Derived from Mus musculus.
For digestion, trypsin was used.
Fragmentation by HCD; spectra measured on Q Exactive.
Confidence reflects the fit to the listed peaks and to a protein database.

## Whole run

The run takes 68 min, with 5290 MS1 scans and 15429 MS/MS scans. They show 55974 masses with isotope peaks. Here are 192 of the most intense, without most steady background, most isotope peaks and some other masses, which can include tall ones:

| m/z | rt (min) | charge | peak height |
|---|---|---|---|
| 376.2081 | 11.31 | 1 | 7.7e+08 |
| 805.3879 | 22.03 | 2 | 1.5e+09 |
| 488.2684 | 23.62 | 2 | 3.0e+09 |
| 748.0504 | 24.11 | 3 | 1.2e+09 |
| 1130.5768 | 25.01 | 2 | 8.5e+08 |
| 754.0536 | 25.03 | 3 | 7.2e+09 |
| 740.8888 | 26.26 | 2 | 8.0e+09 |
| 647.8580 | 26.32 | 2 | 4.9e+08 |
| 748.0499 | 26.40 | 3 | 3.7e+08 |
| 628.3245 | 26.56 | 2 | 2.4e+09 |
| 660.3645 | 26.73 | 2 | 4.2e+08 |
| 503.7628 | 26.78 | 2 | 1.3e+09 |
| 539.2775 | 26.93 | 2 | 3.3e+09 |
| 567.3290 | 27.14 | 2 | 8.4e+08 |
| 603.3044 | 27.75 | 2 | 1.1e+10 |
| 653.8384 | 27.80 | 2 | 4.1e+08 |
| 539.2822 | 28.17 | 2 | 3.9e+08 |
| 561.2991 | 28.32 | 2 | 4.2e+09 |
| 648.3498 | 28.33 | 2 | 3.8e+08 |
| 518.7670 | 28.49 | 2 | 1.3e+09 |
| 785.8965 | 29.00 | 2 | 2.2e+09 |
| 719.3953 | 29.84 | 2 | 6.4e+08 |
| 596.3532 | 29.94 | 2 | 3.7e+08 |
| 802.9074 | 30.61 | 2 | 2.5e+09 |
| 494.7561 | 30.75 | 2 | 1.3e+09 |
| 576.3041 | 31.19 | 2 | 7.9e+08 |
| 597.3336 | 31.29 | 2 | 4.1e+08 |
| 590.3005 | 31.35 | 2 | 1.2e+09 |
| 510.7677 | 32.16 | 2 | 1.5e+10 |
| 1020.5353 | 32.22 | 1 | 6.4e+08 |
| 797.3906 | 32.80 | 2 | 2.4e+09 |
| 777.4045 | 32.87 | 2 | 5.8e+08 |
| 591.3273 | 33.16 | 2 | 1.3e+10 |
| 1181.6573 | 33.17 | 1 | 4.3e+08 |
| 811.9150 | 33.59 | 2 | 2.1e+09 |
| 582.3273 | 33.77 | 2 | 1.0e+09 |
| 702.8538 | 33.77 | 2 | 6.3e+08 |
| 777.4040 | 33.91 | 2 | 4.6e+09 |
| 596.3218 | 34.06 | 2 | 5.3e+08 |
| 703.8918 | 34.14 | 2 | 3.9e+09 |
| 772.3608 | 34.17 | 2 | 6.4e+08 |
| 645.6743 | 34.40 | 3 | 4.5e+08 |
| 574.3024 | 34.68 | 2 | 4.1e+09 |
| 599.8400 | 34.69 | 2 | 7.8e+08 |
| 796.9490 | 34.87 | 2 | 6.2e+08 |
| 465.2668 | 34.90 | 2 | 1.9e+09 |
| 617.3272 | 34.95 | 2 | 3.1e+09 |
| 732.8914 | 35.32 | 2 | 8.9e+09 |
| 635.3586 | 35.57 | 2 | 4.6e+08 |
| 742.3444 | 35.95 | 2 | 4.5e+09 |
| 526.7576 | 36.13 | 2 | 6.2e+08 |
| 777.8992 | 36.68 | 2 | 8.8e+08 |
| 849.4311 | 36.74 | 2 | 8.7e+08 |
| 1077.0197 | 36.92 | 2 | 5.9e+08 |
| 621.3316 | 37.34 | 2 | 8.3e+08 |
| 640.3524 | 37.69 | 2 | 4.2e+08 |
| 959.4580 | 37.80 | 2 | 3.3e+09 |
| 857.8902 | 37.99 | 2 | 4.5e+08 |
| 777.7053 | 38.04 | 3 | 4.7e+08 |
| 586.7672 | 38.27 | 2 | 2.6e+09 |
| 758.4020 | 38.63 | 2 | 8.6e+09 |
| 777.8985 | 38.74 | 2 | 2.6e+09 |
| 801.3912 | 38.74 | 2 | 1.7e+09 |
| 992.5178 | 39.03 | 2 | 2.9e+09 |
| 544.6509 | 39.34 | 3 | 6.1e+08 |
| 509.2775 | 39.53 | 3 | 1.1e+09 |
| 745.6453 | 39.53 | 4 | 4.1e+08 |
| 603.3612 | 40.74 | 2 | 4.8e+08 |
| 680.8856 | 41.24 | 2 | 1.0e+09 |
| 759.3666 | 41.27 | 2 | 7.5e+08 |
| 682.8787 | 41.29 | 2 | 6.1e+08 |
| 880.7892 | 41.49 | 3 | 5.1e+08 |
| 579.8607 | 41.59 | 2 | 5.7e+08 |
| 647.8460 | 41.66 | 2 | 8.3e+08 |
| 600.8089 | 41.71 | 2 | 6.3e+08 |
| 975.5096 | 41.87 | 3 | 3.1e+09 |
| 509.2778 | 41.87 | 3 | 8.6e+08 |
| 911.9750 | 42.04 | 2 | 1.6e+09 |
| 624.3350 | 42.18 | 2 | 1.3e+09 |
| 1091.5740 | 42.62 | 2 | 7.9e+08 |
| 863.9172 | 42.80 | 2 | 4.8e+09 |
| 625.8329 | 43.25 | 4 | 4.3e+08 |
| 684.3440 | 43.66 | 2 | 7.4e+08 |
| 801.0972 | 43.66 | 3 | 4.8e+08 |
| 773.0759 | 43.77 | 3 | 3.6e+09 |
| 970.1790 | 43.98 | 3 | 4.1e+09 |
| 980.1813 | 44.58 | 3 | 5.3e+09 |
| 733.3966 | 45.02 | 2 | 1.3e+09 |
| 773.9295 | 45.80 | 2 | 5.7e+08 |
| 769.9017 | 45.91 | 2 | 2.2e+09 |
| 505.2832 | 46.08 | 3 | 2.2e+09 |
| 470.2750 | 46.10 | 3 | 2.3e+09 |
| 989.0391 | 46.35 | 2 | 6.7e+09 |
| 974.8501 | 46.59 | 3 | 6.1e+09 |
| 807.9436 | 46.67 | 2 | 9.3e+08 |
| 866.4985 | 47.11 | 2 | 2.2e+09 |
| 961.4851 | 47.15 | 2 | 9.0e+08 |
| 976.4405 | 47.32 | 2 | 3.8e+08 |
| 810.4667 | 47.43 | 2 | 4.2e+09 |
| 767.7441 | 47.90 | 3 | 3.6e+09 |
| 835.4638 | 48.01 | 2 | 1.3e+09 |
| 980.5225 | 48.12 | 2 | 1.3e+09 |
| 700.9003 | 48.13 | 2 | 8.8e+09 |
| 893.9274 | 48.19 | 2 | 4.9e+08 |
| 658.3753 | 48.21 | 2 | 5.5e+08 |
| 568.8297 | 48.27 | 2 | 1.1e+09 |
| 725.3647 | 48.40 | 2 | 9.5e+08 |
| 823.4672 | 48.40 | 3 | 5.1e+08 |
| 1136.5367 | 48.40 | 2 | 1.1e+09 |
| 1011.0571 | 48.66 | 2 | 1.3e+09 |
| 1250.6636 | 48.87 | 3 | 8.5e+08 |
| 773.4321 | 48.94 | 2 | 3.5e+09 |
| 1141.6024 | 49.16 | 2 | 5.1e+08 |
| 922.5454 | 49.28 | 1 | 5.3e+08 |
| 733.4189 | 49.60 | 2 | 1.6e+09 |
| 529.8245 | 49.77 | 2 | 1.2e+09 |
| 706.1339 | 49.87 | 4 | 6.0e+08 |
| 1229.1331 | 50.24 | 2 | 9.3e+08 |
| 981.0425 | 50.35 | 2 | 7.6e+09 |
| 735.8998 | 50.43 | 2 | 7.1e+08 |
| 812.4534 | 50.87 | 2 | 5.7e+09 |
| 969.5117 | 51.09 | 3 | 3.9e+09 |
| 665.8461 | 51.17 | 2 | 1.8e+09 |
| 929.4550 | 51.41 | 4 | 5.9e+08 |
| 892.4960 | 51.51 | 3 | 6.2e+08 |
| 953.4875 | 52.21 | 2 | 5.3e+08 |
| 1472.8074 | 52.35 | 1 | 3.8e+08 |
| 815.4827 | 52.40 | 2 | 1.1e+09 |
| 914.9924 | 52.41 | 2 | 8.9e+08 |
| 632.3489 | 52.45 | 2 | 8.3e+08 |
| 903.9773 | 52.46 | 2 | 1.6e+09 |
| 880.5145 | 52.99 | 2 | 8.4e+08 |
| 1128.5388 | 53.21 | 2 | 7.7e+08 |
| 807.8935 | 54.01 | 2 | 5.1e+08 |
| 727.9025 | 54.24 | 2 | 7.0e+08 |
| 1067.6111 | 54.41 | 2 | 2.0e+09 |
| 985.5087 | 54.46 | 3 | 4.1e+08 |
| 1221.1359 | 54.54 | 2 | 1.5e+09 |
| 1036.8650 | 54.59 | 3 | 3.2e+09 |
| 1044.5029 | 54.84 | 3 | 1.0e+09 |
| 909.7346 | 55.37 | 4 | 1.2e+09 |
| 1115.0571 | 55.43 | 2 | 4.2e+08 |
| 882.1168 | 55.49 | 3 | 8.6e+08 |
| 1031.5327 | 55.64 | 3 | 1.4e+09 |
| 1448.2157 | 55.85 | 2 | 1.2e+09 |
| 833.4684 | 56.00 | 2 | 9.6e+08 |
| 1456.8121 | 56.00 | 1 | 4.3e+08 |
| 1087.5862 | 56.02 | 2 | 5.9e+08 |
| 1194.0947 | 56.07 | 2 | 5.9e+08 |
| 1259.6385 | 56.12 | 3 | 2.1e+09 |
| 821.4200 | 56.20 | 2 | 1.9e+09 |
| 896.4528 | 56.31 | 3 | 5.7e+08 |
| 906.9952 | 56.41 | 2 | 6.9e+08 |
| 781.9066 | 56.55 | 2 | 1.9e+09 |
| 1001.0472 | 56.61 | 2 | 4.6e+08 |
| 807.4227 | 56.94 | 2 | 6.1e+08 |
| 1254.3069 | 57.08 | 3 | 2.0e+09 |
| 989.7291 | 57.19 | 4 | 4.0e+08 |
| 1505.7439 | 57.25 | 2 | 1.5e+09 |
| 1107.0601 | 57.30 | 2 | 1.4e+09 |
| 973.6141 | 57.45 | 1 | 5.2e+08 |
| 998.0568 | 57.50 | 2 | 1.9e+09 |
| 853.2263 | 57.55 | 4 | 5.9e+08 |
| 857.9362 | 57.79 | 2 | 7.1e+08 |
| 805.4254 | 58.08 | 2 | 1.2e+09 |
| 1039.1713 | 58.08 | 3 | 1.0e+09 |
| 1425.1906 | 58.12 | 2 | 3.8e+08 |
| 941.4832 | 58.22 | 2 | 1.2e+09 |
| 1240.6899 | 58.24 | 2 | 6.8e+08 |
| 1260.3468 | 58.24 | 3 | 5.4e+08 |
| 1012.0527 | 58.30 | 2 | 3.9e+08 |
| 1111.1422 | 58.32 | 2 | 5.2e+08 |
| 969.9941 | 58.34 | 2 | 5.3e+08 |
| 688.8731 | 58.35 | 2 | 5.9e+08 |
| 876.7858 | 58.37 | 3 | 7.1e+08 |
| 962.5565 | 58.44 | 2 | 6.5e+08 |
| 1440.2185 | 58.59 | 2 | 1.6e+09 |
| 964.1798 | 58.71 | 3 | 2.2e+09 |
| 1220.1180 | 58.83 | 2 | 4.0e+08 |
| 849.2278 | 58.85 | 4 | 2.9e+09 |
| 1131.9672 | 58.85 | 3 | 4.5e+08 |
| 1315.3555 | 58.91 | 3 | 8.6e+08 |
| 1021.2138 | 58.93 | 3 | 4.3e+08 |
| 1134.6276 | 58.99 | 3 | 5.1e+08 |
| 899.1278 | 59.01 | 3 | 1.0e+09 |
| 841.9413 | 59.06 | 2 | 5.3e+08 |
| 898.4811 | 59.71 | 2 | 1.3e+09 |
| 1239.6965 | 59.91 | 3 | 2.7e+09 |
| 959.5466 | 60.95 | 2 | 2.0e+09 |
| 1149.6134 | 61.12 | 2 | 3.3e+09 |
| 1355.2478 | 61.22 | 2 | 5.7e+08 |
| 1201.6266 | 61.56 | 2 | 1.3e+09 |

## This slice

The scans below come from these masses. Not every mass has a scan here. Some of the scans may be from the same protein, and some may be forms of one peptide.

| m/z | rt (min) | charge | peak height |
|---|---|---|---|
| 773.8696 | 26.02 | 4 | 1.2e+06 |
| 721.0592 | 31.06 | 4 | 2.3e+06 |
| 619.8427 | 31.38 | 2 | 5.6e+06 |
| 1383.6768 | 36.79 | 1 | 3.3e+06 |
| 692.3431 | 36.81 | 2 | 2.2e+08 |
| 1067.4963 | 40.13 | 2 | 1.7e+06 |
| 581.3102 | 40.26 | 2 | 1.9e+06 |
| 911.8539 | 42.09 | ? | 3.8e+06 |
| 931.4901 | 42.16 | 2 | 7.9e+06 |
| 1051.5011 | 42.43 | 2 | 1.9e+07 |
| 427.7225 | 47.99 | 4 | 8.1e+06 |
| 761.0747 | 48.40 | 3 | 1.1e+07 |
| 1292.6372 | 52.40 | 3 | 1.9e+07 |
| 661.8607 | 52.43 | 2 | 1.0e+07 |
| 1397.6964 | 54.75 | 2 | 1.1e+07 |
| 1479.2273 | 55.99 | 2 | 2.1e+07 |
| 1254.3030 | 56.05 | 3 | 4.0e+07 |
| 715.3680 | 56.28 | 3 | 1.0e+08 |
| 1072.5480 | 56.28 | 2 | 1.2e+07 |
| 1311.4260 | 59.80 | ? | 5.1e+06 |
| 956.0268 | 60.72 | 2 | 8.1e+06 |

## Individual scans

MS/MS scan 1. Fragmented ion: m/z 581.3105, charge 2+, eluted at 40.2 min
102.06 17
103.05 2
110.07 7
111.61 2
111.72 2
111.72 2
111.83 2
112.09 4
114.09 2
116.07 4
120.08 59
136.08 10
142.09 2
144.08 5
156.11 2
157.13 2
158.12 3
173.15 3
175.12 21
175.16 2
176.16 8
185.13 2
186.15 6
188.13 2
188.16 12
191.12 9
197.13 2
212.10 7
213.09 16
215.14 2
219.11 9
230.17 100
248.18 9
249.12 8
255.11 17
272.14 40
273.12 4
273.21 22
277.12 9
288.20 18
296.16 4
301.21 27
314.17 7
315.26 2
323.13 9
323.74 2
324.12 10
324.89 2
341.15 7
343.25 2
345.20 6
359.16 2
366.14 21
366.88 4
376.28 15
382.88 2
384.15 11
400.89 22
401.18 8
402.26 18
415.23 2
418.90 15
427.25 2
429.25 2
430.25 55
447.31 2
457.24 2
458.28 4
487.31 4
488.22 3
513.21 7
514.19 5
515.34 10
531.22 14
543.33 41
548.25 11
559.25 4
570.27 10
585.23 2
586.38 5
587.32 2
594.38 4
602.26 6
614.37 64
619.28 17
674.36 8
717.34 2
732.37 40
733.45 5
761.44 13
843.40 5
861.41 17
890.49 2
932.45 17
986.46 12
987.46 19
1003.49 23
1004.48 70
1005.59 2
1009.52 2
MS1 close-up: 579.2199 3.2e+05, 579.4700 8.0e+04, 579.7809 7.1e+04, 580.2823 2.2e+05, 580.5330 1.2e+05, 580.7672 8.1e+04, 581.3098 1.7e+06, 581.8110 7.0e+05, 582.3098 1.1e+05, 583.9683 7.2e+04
Best match: [TMT6plex]-AEIAFED[Dehydrated]R
Match confidence: 90%
Assigned peaks: y1 (175.12), y2 (272.14), y3 (401.18), y4 (548.25), y5 (619.28), y6 (732.37), y7 (861.41), b1 (301.21), b2 (430.25), b3 (543.33), b4 (614.37), b5 (761.44), b6 (890.49), y2-NH3 (255.11), y3-NH3 (384.15), y4-NH3 (531.22), y5-NH3 (602.26), y7-H2O (843.40), a1 (273.21), a2 (402.26), a3 (515.34), a4 (586.38), a5 (733.45), internal IA-CO (157.13), internal IA (185.13), internal AF-CO (191.12), internal AF (219.11), internal FE-CO (249.12), internal FE (277.12), internal EIA-H2O (296.16), internal EIA (314.17), E immonium (102.06), R-NH3 immonium (112.09), F immonium (120.08), tag ion (230.17)

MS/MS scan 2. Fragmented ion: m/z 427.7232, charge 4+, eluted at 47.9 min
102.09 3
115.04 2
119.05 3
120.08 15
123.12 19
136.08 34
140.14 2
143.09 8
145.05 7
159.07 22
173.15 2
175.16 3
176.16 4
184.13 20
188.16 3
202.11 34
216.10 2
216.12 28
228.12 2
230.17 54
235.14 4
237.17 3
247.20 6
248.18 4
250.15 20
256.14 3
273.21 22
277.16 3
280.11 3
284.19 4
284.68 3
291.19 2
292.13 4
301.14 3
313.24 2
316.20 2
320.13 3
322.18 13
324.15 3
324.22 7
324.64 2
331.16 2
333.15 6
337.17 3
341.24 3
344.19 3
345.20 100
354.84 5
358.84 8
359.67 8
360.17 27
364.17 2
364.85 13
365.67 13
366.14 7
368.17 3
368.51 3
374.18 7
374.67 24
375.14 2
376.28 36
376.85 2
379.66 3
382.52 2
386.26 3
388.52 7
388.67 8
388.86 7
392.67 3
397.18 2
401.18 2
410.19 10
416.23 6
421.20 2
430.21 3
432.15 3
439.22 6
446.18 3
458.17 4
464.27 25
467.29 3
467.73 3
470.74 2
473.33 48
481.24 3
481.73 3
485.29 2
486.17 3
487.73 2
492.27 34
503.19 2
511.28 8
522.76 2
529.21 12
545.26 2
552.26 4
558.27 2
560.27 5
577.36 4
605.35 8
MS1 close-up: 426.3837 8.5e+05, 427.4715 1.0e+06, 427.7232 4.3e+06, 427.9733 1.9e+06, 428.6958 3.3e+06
Best match: [TMT6plex]-DFIYVSQDPK[TMT6plex] and a calcium ion in place of two protons (+37.947 Da), position not fixed by the fragments
Match confidence: 90%
Assigned peaks: y1 (376.28), y2 (473.33), y2 2+ (237.17), y5 2+ (421.20), y6 2+ (470.74), y7 2+ (552.26), b1 (345.20), b2 (492.27), b3 (605.35), a2 (464.27), a3 (577.36), F immonium (120.08), Y immonium (136.08), tag ion (230.17)

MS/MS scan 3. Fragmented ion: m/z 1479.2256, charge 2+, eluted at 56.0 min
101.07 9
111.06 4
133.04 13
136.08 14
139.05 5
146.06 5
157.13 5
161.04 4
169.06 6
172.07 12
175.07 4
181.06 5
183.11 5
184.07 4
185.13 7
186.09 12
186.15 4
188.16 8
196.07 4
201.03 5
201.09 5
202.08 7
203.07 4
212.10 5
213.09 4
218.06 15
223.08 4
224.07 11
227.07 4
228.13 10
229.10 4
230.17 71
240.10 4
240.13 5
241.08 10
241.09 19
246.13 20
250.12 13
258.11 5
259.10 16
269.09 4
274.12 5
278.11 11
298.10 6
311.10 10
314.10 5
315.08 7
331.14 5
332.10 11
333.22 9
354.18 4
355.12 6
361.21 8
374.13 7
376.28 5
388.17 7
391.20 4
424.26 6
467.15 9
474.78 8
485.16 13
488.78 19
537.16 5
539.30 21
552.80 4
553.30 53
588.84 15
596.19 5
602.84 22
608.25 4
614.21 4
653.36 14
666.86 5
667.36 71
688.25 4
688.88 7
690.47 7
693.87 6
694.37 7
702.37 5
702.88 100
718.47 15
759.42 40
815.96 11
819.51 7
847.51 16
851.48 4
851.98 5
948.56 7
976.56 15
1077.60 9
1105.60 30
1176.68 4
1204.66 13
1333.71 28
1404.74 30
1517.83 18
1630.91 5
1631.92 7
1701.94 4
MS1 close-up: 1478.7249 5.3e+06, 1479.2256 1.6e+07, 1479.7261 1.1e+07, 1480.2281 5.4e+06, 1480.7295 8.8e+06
Best match: [TMT6plex]-MK[TMT6plex]EEEVEALLAGQEDSNGC[Carbamidomethyl]INY
Match confidence: 99%
Assigned peaks: b1 (361.21), b2 (718.47), b3 (847.51), b4 (976.56), b5 (1105.60), b6 (1204.66), b7 (1333.71), b8 (1404.74), b9 (1517.83), b10 (1630.91), b11 (1701.94), b11 2+ (851.48), y2-H2O (278.11), y3-H2O (391.20), a1 (333.22), a2 (690.47), a3 (819.51), a4 (948.56), a5 (1077.60), a6 (1176.68), Q immonium (101.07), C(cam) immonium (133.04), Y immonium (136.08), tag ion (230.17), b11 2+ isotope (851.98), b10 isotope (1631.92)

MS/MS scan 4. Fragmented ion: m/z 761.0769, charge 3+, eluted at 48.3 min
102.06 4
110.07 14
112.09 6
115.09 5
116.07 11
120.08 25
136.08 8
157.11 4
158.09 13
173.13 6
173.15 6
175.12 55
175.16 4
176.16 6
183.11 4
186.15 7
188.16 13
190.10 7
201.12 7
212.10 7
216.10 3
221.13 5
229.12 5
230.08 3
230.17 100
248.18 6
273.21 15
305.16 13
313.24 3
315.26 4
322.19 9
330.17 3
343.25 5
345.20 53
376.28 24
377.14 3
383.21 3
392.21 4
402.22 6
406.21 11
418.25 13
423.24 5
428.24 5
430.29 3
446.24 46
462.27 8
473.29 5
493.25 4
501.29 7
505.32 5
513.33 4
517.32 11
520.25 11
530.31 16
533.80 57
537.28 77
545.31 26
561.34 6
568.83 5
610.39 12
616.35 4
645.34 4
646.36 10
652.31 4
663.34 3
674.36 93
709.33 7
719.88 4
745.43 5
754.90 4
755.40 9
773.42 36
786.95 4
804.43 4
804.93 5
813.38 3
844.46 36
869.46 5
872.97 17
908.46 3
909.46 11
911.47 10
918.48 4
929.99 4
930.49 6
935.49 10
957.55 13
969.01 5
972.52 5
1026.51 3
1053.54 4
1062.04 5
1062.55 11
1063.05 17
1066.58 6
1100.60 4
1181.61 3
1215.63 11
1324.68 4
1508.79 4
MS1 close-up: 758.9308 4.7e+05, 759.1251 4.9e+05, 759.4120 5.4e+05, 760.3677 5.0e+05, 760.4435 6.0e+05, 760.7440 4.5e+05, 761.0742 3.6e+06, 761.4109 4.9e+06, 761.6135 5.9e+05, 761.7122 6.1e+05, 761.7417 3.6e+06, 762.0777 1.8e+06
Best match: [TMT6plex]-DTVEVALE[Methyl]DK[TMT6plex]GDNTFR
Match confidence: 90%
Assigned peaks: y1 (175.12), y2 (322.19), y3 (423.24), y4 (537.28), y5 (652.31), y6 (709.33), y7 (1066.58), y7 2+ (533.80), y8 (1181.61), y9 (1324.68), y11 (1508.79), y11 2+ (754.90), y12 2+ (804.43), y15 2+ (969.01), b1 (345.20), b2 (446.24), b3 (545.31), b4 (674.36), b5 (773.42), b6 (844.46), b7 (957.55), b8 (1100.60), b9 (1215.63), b10 2+ (786.95), b12 2+ (872.97), b13 2+ (929.99), y1-H2O (157.11), y1-NH3 (158.09), y2-NH3 (305.16), y3-NH3 (406.21), y4-NH3 (520.25), b2-H2O (428.24), a2 (418.25), a3 (517.32), a4 (646.36), a5 (745.43), p-NH3 3+ (755.40), internal TV-CO (173.13), internal TV-H2O (183.11), internal TV (201.12), internal NT (216.10), internal VE (229.12), internal DN (230.08), internal TVE (330.17), internal DK[TMT6plex] (473.29), internal DK[TMT6plex]G (530.31), internal E[Methyl]DK[TMT6plex] (616.35), internal DK[TMT6plex]GD (645.34), E immonium (102.06), R-NH3 immonium (112.09), F immonium (120.08), tag ion (230.17), y12 2+ isotope (804.93), b13 2+ isotope (930.49)

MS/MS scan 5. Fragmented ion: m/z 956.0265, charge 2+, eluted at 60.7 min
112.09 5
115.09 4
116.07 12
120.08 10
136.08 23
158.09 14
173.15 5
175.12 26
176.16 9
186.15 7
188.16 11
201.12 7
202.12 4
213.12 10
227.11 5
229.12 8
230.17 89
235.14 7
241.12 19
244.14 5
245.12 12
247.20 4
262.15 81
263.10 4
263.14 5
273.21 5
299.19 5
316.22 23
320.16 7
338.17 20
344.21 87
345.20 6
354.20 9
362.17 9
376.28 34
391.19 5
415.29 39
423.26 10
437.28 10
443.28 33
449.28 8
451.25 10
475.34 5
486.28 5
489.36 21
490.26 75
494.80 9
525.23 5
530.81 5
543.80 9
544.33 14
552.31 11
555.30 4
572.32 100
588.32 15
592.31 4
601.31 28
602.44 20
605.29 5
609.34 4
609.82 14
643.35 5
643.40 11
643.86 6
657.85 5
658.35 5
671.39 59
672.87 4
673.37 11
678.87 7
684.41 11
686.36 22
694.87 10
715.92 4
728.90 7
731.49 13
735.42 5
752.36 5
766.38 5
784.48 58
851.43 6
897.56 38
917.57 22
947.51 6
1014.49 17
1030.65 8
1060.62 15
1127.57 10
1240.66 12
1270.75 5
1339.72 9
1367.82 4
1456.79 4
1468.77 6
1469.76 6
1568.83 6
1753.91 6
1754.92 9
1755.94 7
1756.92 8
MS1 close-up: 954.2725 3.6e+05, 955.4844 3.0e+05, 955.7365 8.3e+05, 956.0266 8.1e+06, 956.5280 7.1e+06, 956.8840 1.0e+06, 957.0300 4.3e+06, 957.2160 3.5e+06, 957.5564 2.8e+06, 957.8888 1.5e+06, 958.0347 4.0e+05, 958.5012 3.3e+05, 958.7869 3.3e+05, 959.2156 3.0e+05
Best match: [TMT6plex]-NVEVLIYVFDVESR
Match confidence: 99%
Assigned peaks: y1 (175.12), y2 (262.15), y3 (391.19), y4 (490.26), y5 (605.29), y6 (752.36), y7 (851.43), y8 (1014.49), y9 (1127.57), y10 (1240.66), y11 (1339.72), y12 (1468.77), b1 (344.21), b2 (443.28), b3 (572.32), b4 (671.39), b5 (784.48), b6 (897.56), b7 (1060.62), y1-NH3 (158.09), y2-H2O (244.14), y2-NH3 (245.12), b3-NH3 (555.30), a1 (316.22), a2 (415.29), a3 (544.33), a4 (643.40), p-NH3 2+ (947.51), internal VE-CO (201.12), internal VE (229.12), internal YV-CO (235.14), internal FD (263.10), internal YV (263.14), internal VFD (362.17), internal YVFD (525.23), R-NH3 immonium (112.09), F immonium (120.08), Y immonium (136.08), tag ion (230.17), y12 isotope (1469.76)

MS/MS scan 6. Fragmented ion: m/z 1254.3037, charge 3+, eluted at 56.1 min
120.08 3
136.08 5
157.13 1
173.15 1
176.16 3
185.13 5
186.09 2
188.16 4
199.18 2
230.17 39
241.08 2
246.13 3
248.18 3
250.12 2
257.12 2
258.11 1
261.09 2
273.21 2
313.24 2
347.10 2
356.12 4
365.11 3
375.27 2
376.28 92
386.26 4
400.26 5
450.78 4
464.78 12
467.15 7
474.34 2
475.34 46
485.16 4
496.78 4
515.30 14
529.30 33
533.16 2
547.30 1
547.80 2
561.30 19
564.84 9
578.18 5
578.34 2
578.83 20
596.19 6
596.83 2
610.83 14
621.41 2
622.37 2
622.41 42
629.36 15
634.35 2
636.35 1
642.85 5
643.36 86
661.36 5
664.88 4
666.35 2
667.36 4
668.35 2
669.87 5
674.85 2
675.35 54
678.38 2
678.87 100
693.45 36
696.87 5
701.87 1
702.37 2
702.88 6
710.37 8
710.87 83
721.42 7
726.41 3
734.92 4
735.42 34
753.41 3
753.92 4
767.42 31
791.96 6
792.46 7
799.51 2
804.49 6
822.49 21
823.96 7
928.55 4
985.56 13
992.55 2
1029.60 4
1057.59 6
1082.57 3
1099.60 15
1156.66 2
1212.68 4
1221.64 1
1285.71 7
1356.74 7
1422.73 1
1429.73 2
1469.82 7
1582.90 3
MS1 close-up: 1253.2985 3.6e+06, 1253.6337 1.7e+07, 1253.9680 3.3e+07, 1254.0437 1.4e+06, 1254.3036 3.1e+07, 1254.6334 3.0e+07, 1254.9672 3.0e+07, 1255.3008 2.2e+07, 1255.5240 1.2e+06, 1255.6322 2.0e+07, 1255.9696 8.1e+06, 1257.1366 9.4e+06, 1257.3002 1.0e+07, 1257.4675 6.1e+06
Best match: [TMT6plex]-MK[TMT6plex]EEEVEALLAGQEDSNGC[Carbamidomethyl]INYEAFVK[TMT6plex]
Match confidence: 90%
Assigned peaks: y1 (376.28), y2 (475.34), y3 (622.41), y4 (693.45), y5 (822.49), y6 (985.56), y7 (1099.60), y8 (1212.68), y10 (1429.73), b7 2+ (667.36), b8 2+ (702.88), y5-H2O (804.49), y7-NH3 (1082.57), internal AGQ (257.12), F immonium (120.08), Y immonium (136.08), tag ion (230.17)

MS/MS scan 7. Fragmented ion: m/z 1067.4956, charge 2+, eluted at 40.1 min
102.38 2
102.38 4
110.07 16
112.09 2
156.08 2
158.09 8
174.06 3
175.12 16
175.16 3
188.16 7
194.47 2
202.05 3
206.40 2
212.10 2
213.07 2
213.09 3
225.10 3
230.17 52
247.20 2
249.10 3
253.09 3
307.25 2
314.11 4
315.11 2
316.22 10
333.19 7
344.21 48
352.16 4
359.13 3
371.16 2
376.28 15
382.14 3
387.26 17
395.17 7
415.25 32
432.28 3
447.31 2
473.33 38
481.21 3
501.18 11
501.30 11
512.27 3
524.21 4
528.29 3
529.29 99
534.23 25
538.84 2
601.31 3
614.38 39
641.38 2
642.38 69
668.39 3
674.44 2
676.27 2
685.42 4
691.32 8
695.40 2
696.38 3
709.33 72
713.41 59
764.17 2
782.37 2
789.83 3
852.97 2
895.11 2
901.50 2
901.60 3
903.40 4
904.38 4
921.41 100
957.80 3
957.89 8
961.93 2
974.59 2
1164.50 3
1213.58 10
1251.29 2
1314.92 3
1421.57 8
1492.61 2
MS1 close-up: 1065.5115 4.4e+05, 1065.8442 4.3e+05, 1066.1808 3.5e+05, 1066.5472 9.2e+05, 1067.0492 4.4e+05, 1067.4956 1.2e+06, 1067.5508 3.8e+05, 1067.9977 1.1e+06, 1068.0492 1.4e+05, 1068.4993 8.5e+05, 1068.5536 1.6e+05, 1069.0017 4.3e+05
Best match: [TMT6plex]-NANLAPC[Carbamidomethyl]GADPDASW[Dioxidation]GTR
Match confidence: 90%
Assigned peaks: y1 (175.12), y3 (333.19), y6 (709.33), y8 (921.41), y11 (1164.50), y13 (1421.57), y14 (1492.61), b1 (344.21), b2 (415.25), b3 (529.29), b4 (642.38), b5 (713.41), b10 (1213.58), y1-NH3 (158.09), y4-NH3 (534.23), y6-H2O (691.32), y8-H2O (903.40), y8-NH3 (904.38), b3-NH3 (512.27), b5-H2O (695.40), b5-NH3 (696.38), a1 (316.22), a2 (387.26), a3 (501.30), a4 (614.38), a5 (685.42), internal DP (213.09), internal PC[Carbamidomethyl]G (315.11), internal PDAS (371.16), internal PC[Carbamidomethyl]GAD (501.18), R-NH3 immonium (112.09), tag ion (230.17)

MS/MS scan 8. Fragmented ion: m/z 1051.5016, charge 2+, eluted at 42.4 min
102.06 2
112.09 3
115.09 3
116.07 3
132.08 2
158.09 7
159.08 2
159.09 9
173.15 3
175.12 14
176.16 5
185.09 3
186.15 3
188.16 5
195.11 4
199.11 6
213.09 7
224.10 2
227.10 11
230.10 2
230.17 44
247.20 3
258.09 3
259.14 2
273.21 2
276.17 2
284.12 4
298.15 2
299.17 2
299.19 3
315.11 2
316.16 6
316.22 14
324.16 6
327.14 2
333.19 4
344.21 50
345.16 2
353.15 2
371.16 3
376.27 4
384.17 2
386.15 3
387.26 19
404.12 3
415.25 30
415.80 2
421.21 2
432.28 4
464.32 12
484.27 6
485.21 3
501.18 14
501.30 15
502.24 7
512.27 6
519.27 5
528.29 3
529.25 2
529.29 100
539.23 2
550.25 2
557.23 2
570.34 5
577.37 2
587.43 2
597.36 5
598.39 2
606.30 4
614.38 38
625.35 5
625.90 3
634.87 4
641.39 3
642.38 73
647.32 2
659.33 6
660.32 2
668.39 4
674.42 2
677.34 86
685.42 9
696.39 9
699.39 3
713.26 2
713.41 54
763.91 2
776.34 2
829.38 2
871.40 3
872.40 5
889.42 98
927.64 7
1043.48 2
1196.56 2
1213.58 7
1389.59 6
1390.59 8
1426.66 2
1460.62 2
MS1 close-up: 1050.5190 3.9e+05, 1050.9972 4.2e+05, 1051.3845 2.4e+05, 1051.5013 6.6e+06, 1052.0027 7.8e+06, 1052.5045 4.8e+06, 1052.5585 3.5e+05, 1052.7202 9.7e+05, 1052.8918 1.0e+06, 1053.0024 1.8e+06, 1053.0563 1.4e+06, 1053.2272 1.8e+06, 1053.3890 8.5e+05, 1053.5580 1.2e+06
Compared with scan 7, the neutral mass is about 31.99 Da lighter. The peaks in common include scan 7's b1, b2, b3, b4, b5, b10, y1 and y3. Moved by the same mass: scan 7's y6 to 677.34, y8 to 889.42, y13 to 1389.59, y14 to 1460.62.
Best match: [TMT6plex]-NANLAPC[Carbamidomethyl]GADPDASWGTR
Match confidence: 99%
Assigned peaks: y1 (175.12), y2 (276.17), y3 (333.19), y4 (519.27), y5 (606.30), y6 (677.34), y8 (889.42), y13 (1389.59), y14 (1460.62), b1 (344.21), b2 (415.25), b3 (529.29), b4 (642.38), b5 (713.41), b10 (1213.58), y1-NH3 (158.09), y2-NH3 (259.14), y3-NH3 (316.16), y4-NH3 (502.24), y6-H2O (659.33), y8-H2O (871.40), y8-NH3 (872.40), b3-NH3 (512.27), b4-NH3 (625.35), b5-NH3 (696.39), b10-NH3 (1196.56), a1 (316.22), a2 (387.26), a3 (501.30), a4 (614.38), a5 (685.42), internal AS (159.08), internal DP-CO (185.09), internal DP (213.09), internal PC[Carbamidomethyl]-CO (230.10), internal PC[Carbamidomethyl] (258.09), internal ADP (284.12), internal ANL (299.17), internal PC[Carbamidomethyl]G (315.11), internal ASW-H2O (327.14), internal ASW (345.16), internal PDAS (371.16), internal APC[Carbamidomethyl]G (386.15), internal C[Carbamidomethyl]GAD (404.12), internal PC[Carbamidomethyl]GAD (501.18), internal PDASW (557.23), R-NH3 immonium (112.09), W immonium (159.09), tag ion (230.17), y13 isotope (1390.59)

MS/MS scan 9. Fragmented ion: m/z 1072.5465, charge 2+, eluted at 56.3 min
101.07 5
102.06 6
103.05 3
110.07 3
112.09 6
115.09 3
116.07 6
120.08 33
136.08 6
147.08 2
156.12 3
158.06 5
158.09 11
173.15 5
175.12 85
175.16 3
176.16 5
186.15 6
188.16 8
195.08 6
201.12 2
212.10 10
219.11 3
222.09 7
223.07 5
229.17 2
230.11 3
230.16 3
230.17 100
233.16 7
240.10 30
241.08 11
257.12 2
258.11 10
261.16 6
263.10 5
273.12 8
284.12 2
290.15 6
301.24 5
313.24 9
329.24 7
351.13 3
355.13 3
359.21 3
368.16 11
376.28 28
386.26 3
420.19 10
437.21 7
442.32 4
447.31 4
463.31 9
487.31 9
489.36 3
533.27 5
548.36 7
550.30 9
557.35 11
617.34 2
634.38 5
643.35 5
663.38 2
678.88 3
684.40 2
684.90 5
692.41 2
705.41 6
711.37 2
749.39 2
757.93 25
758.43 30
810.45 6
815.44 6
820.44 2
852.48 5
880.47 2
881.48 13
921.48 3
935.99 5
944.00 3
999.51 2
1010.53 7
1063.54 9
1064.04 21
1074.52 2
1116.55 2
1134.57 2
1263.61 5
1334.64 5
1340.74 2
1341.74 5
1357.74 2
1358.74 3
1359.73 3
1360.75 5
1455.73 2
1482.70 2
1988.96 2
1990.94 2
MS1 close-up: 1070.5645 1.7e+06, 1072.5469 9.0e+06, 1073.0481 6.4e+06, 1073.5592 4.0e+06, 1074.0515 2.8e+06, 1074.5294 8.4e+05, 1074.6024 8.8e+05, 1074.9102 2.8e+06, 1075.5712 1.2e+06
Best match: EQQEDFK[TMT6plex]EAFLLFDR
Match confidence: 99%
Assigned peaks: y1 (175.12), y2 (290.15), y3 (437.21), y4 (550.30), y5 (663.38), y6 (810.45), y7 (881.48), y8 (1010.53), y9 2+ (684.40), y10 2+ (757.93), y11 2+ (815.44), y13 2+ (944.00), b2 (258.11), b7 (1134.57), b8 (1263.61), b9 (1334.64), y1-NH3 (158.09), y2-NH3 (273.12), y3-NH3 (420.19), y4-NH3 (533.27), y14-NH3 2+ (999.51), b2-H2O (240.10), b2-NH3 (241.08), b3-H2O (368.16), b7-H2O (1116.55), a1 (102.06), a2 (230.11), p-H2O 2+ (1063.54), internal AF (219.11), internal FL-CO (233.16), internal QQ (257.12), internal FL (261.16), internal DF (263.10), internal K[TMT6plex]E (487.31), internal FK[TMT6plex]E (634.38), internal FK[TMT6plex]EA (705.41), Q immonium (101.07), R-NH3 immonium (112.09), F immonium (120.08), tag ion (230.17), y10 2+ isotope (758.43), p-H2O 2+ isotope (1064.04)

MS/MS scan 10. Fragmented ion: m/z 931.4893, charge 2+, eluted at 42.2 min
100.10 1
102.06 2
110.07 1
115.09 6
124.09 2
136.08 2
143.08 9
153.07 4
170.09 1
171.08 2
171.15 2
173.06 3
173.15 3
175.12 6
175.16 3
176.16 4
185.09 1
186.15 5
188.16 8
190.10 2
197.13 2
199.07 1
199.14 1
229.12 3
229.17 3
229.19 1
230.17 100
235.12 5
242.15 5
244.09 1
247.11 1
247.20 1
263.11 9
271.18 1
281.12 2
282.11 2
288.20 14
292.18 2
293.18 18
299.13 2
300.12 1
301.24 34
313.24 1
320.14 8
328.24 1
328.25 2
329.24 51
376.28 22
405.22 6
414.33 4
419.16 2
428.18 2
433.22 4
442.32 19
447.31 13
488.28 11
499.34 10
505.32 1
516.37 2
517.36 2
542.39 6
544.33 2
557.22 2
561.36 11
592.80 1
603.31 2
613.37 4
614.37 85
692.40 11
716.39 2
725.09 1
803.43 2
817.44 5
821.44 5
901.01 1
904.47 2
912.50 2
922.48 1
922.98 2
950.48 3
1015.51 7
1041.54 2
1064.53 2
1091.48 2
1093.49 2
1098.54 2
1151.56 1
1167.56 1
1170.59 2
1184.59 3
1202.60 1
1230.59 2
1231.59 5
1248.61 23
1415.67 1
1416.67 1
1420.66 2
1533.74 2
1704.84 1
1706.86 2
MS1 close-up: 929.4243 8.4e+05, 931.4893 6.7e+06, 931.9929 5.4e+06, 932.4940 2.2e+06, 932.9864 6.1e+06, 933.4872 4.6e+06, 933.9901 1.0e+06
Best match: [TMT6plex]-VLGN[Deamidated]PSNEEMNAK[TMT6plex]
Match confidence: 99%
Assigned peaks: y1 (376.28), y2 (447.31), y3 (561.36), y4 (692.40), y5 (821.44), y6 (950.48), y7 (1064.53), y8 (1151.56), y9 (1248.61), y11 (1420.66), y12 (1533.74), b1 (329.24), b2 (442.32), b3 (499.34), b4 (614.37), b7 (912.50), b8 (1041.54), b9 (1170.59), b11 (1415.67), y3-NH3 (544.33), y5-H2O (803.43), y9-H2O (1230.59), y9-NH3 (1231.59), a1 (301.24), a2 (414.33), p-H2O 2+ (922.48), p-NH3 2+ (922.98), internal GN[Deamidated] (173.06), internal PS (185.09), internal NE (244.09), internal PSN-H2O (281.12), internal N[Deamidated]PS-H2O (282.11), internal PSN (299.13), internal N[Deamidated]PS (300.12), internal PSNE (428.18), internal PSNEE (557.22), E immonium (102.06), tag ion (230.17), b11 isotope (1416.67)

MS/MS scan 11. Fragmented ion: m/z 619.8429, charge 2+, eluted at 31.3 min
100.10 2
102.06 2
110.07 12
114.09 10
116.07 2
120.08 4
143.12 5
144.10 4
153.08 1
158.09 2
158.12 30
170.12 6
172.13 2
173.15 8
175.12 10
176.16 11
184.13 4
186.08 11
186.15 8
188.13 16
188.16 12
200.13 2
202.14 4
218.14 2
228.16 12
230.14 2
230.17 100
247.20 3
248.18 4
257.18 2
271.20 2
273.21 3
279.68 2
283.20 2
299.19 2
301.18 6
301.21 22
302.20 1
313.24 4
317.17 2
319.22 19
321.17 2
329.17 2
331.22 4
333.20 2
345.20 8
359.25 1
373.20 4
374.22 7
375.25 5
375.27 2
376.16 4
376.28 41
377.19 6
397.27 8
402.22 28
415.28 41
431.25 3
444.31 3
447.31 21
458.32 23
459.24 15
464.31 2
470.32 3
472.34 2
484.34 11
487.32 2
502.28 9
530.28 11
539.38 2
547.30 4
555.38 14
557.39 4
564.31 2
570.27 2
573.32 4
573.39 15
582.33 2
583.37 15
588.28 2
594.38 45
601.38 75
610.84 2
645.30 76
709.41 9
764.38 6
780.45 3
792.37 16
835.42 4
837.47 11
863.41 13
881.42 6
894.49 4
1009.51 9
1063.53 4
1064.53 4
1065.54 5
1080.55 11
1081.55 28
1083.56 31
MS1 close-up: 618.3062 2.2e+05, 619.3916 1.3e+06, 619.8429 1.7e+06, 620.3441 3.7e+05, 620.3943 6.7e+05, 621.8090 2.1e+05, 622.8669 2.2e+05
Best match: unknown

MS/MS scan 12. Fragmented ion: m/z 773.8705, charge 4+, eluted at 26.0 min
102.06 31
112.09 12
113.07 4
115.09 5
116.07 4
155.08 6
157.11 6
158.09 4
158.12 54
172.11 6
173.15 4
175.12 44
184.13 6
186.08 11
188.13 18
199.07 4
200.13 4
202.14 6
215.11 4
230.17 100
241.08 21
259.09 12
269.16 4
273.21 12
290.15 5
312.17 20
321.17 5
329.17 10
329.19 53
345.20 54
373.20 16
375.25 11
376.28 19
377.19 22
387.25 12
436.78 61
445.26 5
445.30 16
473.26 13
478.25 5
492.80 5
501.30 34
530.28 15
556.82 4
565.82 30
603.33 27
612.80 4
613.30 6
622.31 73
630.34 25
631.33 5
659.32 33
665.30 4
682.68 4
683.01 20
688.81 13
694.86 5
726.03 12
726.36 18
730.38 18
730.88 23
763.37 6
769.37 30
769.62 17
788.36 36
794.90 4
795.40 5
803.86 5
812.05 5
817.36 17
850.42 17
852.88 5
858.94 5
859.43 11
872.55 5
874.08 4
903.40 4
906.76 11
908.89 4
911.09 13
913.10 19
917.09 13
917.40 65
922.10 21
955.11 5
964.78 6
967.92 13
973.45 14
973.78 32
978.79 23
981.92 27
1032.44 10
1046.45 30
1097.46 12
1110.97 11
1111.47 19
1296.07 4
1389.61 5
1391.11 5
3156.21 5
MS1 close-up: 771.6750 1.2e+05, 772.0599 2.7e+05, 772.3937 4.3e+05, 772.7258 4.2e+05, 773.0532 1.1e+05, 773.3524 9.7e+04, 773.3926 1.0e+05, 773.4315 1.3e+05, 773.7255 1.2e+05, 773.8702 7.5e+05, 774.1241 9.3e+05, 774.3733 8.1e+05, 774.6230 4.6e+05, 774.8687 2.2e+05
Best match: [TMT6plex]-DQGEEEESSRQEAEEEEVSK[TMT6plex]PGR
Match confidence: 99%
Assigned peaks: y1 (175.12), y3 (329.19), y5 2+ (387.25), y6 (872.55), y6 2+ (436.78), y7 2+ (501.30), y8 2+ (565.82), y9 2+ (630.34), y10 2+ (694.86), y11 2+ (730.38), y12 2+ (794.90), y13 2+ (858.94), y16 3+ (683.01), y17 3+ (726.03), y19 3+ (812.05), y21 3+ (874.08), b1 (345.20), b2 (473.26), b3 (530.28), b4 (659.32), b5 (788.36), b6 (917.40), b7 (1046.45), b10 2+ (688.81), b12 2+ (817.36), b13 2+ (852.88), b15 2+ (981.92), b17 2+ (1110.97), b20 3+ (922.10), y1-H2O (157.11), y1-NH3 (158.09), y2-NH3 (215.11), y3-NH3 (312.17), y8-H2O 2+ (556.82), y13-NH3 2+ (850.42), b14-NH3 2+ (908.89), a2 (445.26), a4 (631.33), p-H2O 4+ (769.37), p-NH3 4+ (769.62), internal PG (155.08), internal EE-H2O (241.08), internal EE (259.09), internal SK[TMT6plex] (445.30), E immonium (102.06), R-NH3 immonium (112.09), tag ion (230.17), y17 3+ isotope (726.36), y11 2+ isotope (730.88), y12 2+ isotope (795.40), b17 2+ isotope (1111.47)

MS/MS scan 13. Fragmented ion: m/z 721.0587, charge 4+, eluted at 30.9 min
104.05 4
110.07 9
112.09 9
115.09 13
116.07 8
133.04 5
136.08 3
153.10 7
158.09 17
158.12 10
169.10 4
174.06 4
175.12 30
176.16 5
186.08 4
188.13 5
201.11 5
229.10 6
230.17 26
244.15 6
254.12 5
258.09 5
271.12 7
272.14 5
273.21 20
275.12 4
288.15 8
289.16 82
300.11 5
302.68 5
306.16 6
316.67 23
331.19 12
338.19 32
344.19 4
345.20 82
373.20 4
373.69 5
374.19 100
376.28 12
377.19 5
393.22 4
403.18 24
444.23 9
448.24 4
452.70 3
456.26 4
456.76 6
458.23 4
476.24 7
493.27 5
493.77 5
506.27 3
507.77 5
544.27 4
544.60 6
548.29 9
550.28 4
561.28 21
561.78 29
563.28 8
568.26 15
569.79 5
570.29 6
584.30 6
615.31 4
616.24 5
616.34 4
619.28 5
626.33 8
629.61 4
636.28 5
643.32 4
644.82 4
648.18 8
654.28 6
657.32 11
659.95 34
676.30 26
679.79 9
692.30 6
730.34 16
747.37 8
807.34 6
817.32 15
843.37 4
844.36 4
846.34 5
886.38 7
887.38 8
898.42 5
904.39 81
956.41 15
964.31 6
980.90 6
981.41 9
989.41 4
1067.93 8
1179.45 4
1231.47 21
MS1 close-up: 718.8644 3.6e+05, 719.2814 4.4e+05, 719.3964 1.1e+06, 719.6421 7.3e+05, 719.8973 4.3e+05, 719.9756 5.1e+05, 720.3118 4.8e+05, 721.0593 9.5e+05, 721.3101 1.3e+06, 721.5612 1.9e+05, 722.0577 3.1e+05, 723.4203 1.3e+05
Best match: [TMT6plex]-DMRDPAVC[Carbamidomethyl]RPC[Carbamidomethyl]DC[Carbamidomethyl]DPMGSQDGGR
Match confidence: 99%
Assigned peaks: y1 (175.12), y3 (289.16), y6 (619.28), y7 (676.30), y8 (807.34), y9 (904.39), y9 2+ (452.70), y11 (1179.45), y19 2+ (1067.93), y22 3+ (846.34), b1 (345.20), b2 (476.24), b3 2+ (316.67), b4 (747.37), b4 2+ (374.19), b6 2+ (458.23), b7 2+ (507.77), b12 3+ (568.26), b14 2+ (989.41), b14 3+ (659.95), b15 3+ (692.30), y1-NH3 (158.09), y3-NH3 (272.14), y9-H2O (886.38), b3-NH3 (615.31), b4-NH3 (730.34), b6-NH3 (898.42), b9-NH3 2+ (657.32), b12-NH3 2+ (843.37), b14-NH3 2+ (980.90), a2 (448.24), internal PA (169.10), internal PM-CO (201.11), internal PM (229.10), internal PC[Carbamidomethyl] (258.09), internal MR (288.15), internal MRD (403.18), internal PAVC[Carbamidomethyl]R (584.30), internal PMGSQD (616.24), internal PC[Carbamidomethyl]DC[Carbamidomethyl]D (648.18), M immonium (104.05), R-NH3 immonium (112.09), C(cam) immonium (133.04), tag ion (230.17), b14-NH3 2+ isotope (981.41)

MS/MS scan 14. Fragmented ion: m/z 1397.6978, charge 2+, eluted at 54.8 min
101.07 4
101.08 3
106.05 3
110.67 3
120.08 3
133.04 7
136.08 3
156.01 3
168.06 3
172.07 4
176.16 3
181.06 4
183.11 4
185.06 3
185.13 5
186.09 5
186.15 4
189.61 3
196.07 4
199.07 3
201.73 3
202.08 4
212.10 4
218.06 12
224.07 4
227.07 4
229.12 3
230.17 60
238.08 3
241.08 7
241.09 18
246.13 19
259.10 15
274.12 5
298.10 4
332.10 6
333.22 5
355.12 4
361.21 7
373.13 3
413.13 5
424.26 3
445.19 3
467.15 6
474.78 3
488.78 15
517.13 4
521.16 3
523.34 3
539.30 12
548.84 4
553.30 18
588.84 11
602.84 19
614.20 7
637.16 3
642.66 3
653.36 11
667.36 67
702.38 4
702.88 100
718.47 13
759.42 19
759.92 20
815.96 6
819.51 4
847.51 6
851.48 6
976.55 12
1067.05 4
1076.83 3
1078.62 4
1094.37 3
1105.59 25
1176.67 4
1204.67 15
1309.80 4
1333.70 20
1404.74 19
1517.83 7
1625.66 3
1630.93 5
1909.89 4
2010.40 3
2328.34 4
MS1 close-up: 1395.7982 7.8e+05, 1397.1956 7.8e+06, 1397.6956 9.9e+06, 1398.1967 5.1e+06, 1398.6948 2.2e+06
Compared with scan 3, this peptide measures about 163.06 Da lighter. The peaks in common include scan 3's b4, b5, b6, b7, b8, b9, b10 and b11 2+.
Best match: [TMT6plex]-MK[TMT6plex]EEEVEALLAGQEDSNGC[Carbamidomethyl]IN
Match confidence: 90%
Assigned peaks: b1 (361.21), b2 (718.47), b3 (847.51), b4 (976.55), b5 (1105.59), b6 (1204.67), b7 (1333.70), b8 (1404.74), b9 (1517.83), b10 (1630.93), b10 2+ (815.96), b11 2+ (851.48), y2-NH3 (229.12), y4-H2O (445.19), a1 (333.22), a3 (819.51), a6 (1176.67), Q immonium (101.07), C(cam) immonium (133.04), tag ion (230.17)

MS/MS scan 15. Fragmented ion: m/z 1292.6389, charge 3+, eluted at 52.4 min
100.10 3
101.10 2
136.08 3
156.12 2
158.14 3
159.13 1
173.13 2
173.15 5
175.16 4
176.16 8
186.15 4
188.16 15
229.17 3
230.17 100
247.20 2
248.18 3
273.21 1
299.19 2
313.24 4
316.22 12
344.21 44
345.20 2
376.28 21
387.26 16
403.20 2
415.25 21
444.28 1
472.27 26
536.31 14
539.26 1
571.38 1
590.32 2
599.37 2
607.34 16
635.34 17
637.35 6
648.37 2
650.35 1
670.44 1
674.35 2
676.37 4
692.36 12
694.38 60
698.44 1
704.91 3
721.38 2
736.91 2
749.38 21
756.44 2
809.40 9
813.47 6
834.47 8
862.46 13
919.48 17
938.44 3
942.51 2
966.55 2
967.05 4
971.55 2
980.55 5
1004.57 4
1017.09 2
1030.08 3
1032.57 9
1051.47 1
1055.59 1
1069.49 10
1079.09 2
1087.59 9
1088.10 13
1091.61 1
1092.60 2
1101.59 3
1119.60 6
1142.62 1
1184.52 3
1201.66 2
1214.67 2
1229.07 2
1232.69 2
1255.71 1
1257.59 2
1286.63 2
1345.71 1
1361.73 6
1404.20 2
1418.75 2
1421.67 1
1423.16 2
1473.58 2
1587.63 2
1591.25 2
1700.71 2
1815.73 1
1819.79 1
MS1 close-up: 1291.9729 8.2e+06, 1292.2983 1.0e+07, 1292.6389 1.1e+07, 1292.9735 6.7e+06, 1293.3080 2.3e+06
Best match: [TMT6plex]-NAGYGGLGLSIEGPSK[TMT6plex]VDINC[Carbamidomethyl]EDMEDGTC[Carbamidomethyl]K[TMT6plex] selected as M+2
Match confidence: 99%
Assigned peaks: y1 (376.28), y2 (536.31), y3 (637.35), y4 (694.38), y5 (809.40), y6 (938.44), y7 (1069.49), y8 (1184.52), y10 (1473.58), y11 (1587.63), y12 (1700.71), y13 (1815.73), y21 2+ (1421.67), b1 (344.21), b2 (415.25), b3 (472.27), b4 (635.34), b5 (692.36), b6 (749.38), b7 (862.46), b8 (919.48), b9 (1032.57), b10 (1119.60), b11 (1232.69), b12 (1361.73), b13 (1418.75), b16 2+ (980.55), b17 2+ (1030.08), b18 2+ (1087.59), b22 2+ (1345.71), y4-H2O (676.37), y7-H2O (1051.47), b10-H2O (1101.59), b11-H2O (1214.67), b16-H2O 2+ (971.55), b18-NH3 2+ (1079.09), a1 (316.22), a2 (387.26), a3 (444.28), a4 (607.34), a6 (721.38), a7 (834.47), a9 (1004.57), a10 (1091.61), internal GPSK[TMT6plex] (599.37), internal PSK[TMT6plex]VD (756.44), Y immonium (136.08), tag ion (230.17), b18 2+ isotope (1088.10), a10 isotope (1092.60)

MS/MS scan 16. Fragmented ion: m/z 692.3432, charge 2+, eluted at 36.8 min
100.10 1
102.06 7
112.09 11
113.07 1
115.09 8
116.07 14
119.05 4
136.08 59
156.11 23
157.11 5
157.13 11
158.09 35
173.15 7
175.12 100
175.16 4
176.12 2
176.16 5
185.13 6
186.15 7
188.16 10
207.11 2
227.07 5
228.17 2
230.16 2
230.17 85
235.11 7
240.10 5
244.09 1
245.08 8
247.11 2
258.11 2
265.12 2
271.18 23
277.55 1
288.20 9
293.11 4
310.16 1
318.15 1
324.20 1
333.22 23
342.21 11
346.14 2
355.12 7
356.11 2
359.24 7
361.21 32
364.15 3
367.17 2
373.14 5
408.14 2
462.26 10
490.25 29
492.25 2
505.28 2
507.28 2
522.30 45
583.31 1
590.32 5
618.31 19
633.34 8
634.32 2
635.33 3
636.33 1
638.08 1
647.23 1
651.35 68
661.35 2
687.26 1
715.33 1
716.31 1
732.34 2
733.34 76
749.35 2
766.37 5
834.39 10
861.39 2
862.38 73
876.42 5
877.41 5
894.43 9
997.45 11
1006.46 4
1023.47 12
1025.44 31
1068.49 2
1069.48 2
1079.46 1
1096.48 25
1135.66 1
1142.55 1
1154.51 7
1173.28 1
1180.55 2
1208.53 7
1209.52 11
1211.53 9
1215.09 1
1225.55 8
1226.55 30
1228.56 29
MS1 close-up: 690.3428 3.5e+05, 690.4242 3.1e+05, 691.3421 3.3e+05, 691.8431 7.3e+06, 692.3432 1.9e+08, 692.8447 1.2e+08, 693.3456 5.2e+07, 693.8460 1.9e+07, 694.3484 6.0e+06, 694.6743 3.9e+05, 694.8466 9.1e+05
Best match: [TMT6plex]-MEQDEYALR
Match confidence: 99%
Assigned peaks: y1 (175.12), y2 (288.20), y3 (359.24), y4 (522.30), y5 (651.35), y6 (766.37), y7 (894.43), y8 (1023.47), b1 (361.21), b2 (490.25), b3 (618.31), b4 (733.34), b5 (862.38), b6 (1025.44), b7 (1096.48), y1-H2O (157.11), y1-NH3 (158.09), y2-NH3 (271.18), y3-NH3 (342.21), y4-NH3 (505.28), y5-H2O (633.34), y5-NH3 (634.32), y6-NH3 (749.35), y7-H2O (876.42), y7-NH3 (877.41), b4-H2O (715.33), b4-NH3 (716.31), b7-NH3 (1079.46), a1 (333.22), a2 (462.26), a3 (590.32), a5 (834.39), a6 (997.45), a7 (1068.49), internal AL-CO (157.13), internal AL (185.13), internal YA-CO (207.11), internal DE-H2O (227.07), internal YA (235.11), internal EQ-H2O (240.10), internal QD (244.09), internal DE (245.08), internal EQ (258.11), internal EY-CO (265.12), internal EY (293.11), internal EYA-H2O (346.14), internal EQD-H2O (355.12), internal EYA (364.15), internal EQD (373.14), internal DEY (408.14), E immonium (102.06), R-NH3 immonium (112.09), Y immonium (136.08), tag ion (230.17)

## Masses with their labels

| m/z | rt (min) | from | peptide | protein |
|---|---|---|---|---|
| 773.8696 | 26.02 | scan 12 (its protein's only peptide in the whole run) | [TMT6plex]-DQGEEEESSRQEAEEEEVSK[TMT6plex]PGR | Abca7 (rests on one peptide) |
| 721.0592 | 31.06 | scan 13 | [TMT6plex]-DMRDPAVC[Carbamidomethyl]RPC[Carbamidomethyl]DC[Carbamidomethyl]DPMGSQDGGR | Lamb2 |
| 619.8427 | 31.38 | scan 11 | unlabelled | - |
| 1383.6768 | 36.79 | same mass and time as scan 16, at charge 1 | [TMT6plex]-MEQDEYALR | Hadhb |
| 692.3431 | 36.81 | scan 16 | [TMT6plex]-MEQDEYALR | Hadhb |
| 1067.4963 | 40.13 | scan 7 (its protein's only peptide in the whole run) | [TMT6plex]-NANLAPC[Carbamidomethyl]GADPDASW[Dioxidation]GTR | Ablim2 (rests on one peptide) |
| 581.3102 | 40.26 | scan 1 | [TMT6plex]-AEIAFED[Dehydrated]R | Flnc |
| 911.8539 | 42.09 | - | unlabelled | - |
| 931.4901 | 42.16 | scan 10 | [TMT6plex]-VLGN[Deamidated]PSNEEMNAK[TMT6plex] | Myl1 |
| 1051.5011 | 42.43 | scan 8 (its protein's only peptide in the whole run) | [TMT6plex]-NANLAPC[Carbamidomethyl]GADPDASWGTR | Ablim2 (rests on one peptide) |
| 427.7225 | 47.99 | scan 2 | [TMT6plex]-DFIYVSQDPK[TMT6plex] + a calcium ion in place of two protons (+37.947 Da) (site open) | Hadhb |
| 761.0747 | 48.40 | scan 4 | [TMT6plex]-DTVEVALE[Methyl]DK[TMT6plex]GDNTFR | Flnc |
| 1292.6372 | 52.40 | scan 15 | [TMT6plex]-NAGYGGLGLSIEGPSK[TMT6plex]VDINC[Carbamidomethyl]EDMEDGTC[Carbamidomethyl]K[TMT6plex] selected as M+2 | Flnc |
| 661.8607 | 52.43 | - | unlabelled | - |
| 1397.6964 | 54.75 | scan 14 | [TMT6plex]-MK[TMT6plex]EEEVEALLAGQEDSNGC[Carbamidomethyl]IN | Myl1 |
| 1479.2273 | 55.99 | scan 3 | [TMT6plex]-MK[TMT6plex]EEEVEALLAGQEDSNGC[Carbamidomethyl]INY | Myl1 |
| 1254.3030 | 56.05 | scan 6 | [TMT6plex]-MK[TMT6plex]EEEVEALLAGQEDSNGC[Carbamidomethyl]INYEAFVK[TMT6plex] | Myl1 |
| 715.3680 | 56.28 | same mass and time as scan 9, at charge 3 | EQQEDFK[TMT6plex]EAFLLFDR | Myl1 |
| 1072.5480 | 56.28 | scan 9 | EQQEDFK[TMT6plex]EAFLLFDR | Myl1 |
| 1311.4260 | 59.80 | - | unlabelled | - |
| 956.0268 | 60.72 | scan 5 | [TMT6plex]-NVEVLIYVFDVESR | Rraga (or a close relative) |

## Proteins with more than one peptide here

- Scans 1, 4 and 15: 3 peptides of Filamin-C (Flnc, Q8VHX6). These scans cover residues 423-438, 2069-2098 and 2358-2365 of its 2726 residues.
- Scans 2 and 16: 2 peptides of Trifunctional enzyme subunit beta, mitochondrial (Hadhb, Q99JY0). These scans cover residues 240-248 and 340-349 of its 475 residues.
- Scans 3, 6, 9, 10 and 14: 5 peptides of Myosin light chain 1/3, skeletal muscle isoform (Myl1, P05977). These scans cover residues 44-58, 88-100 and 157-183 of its 188 residues.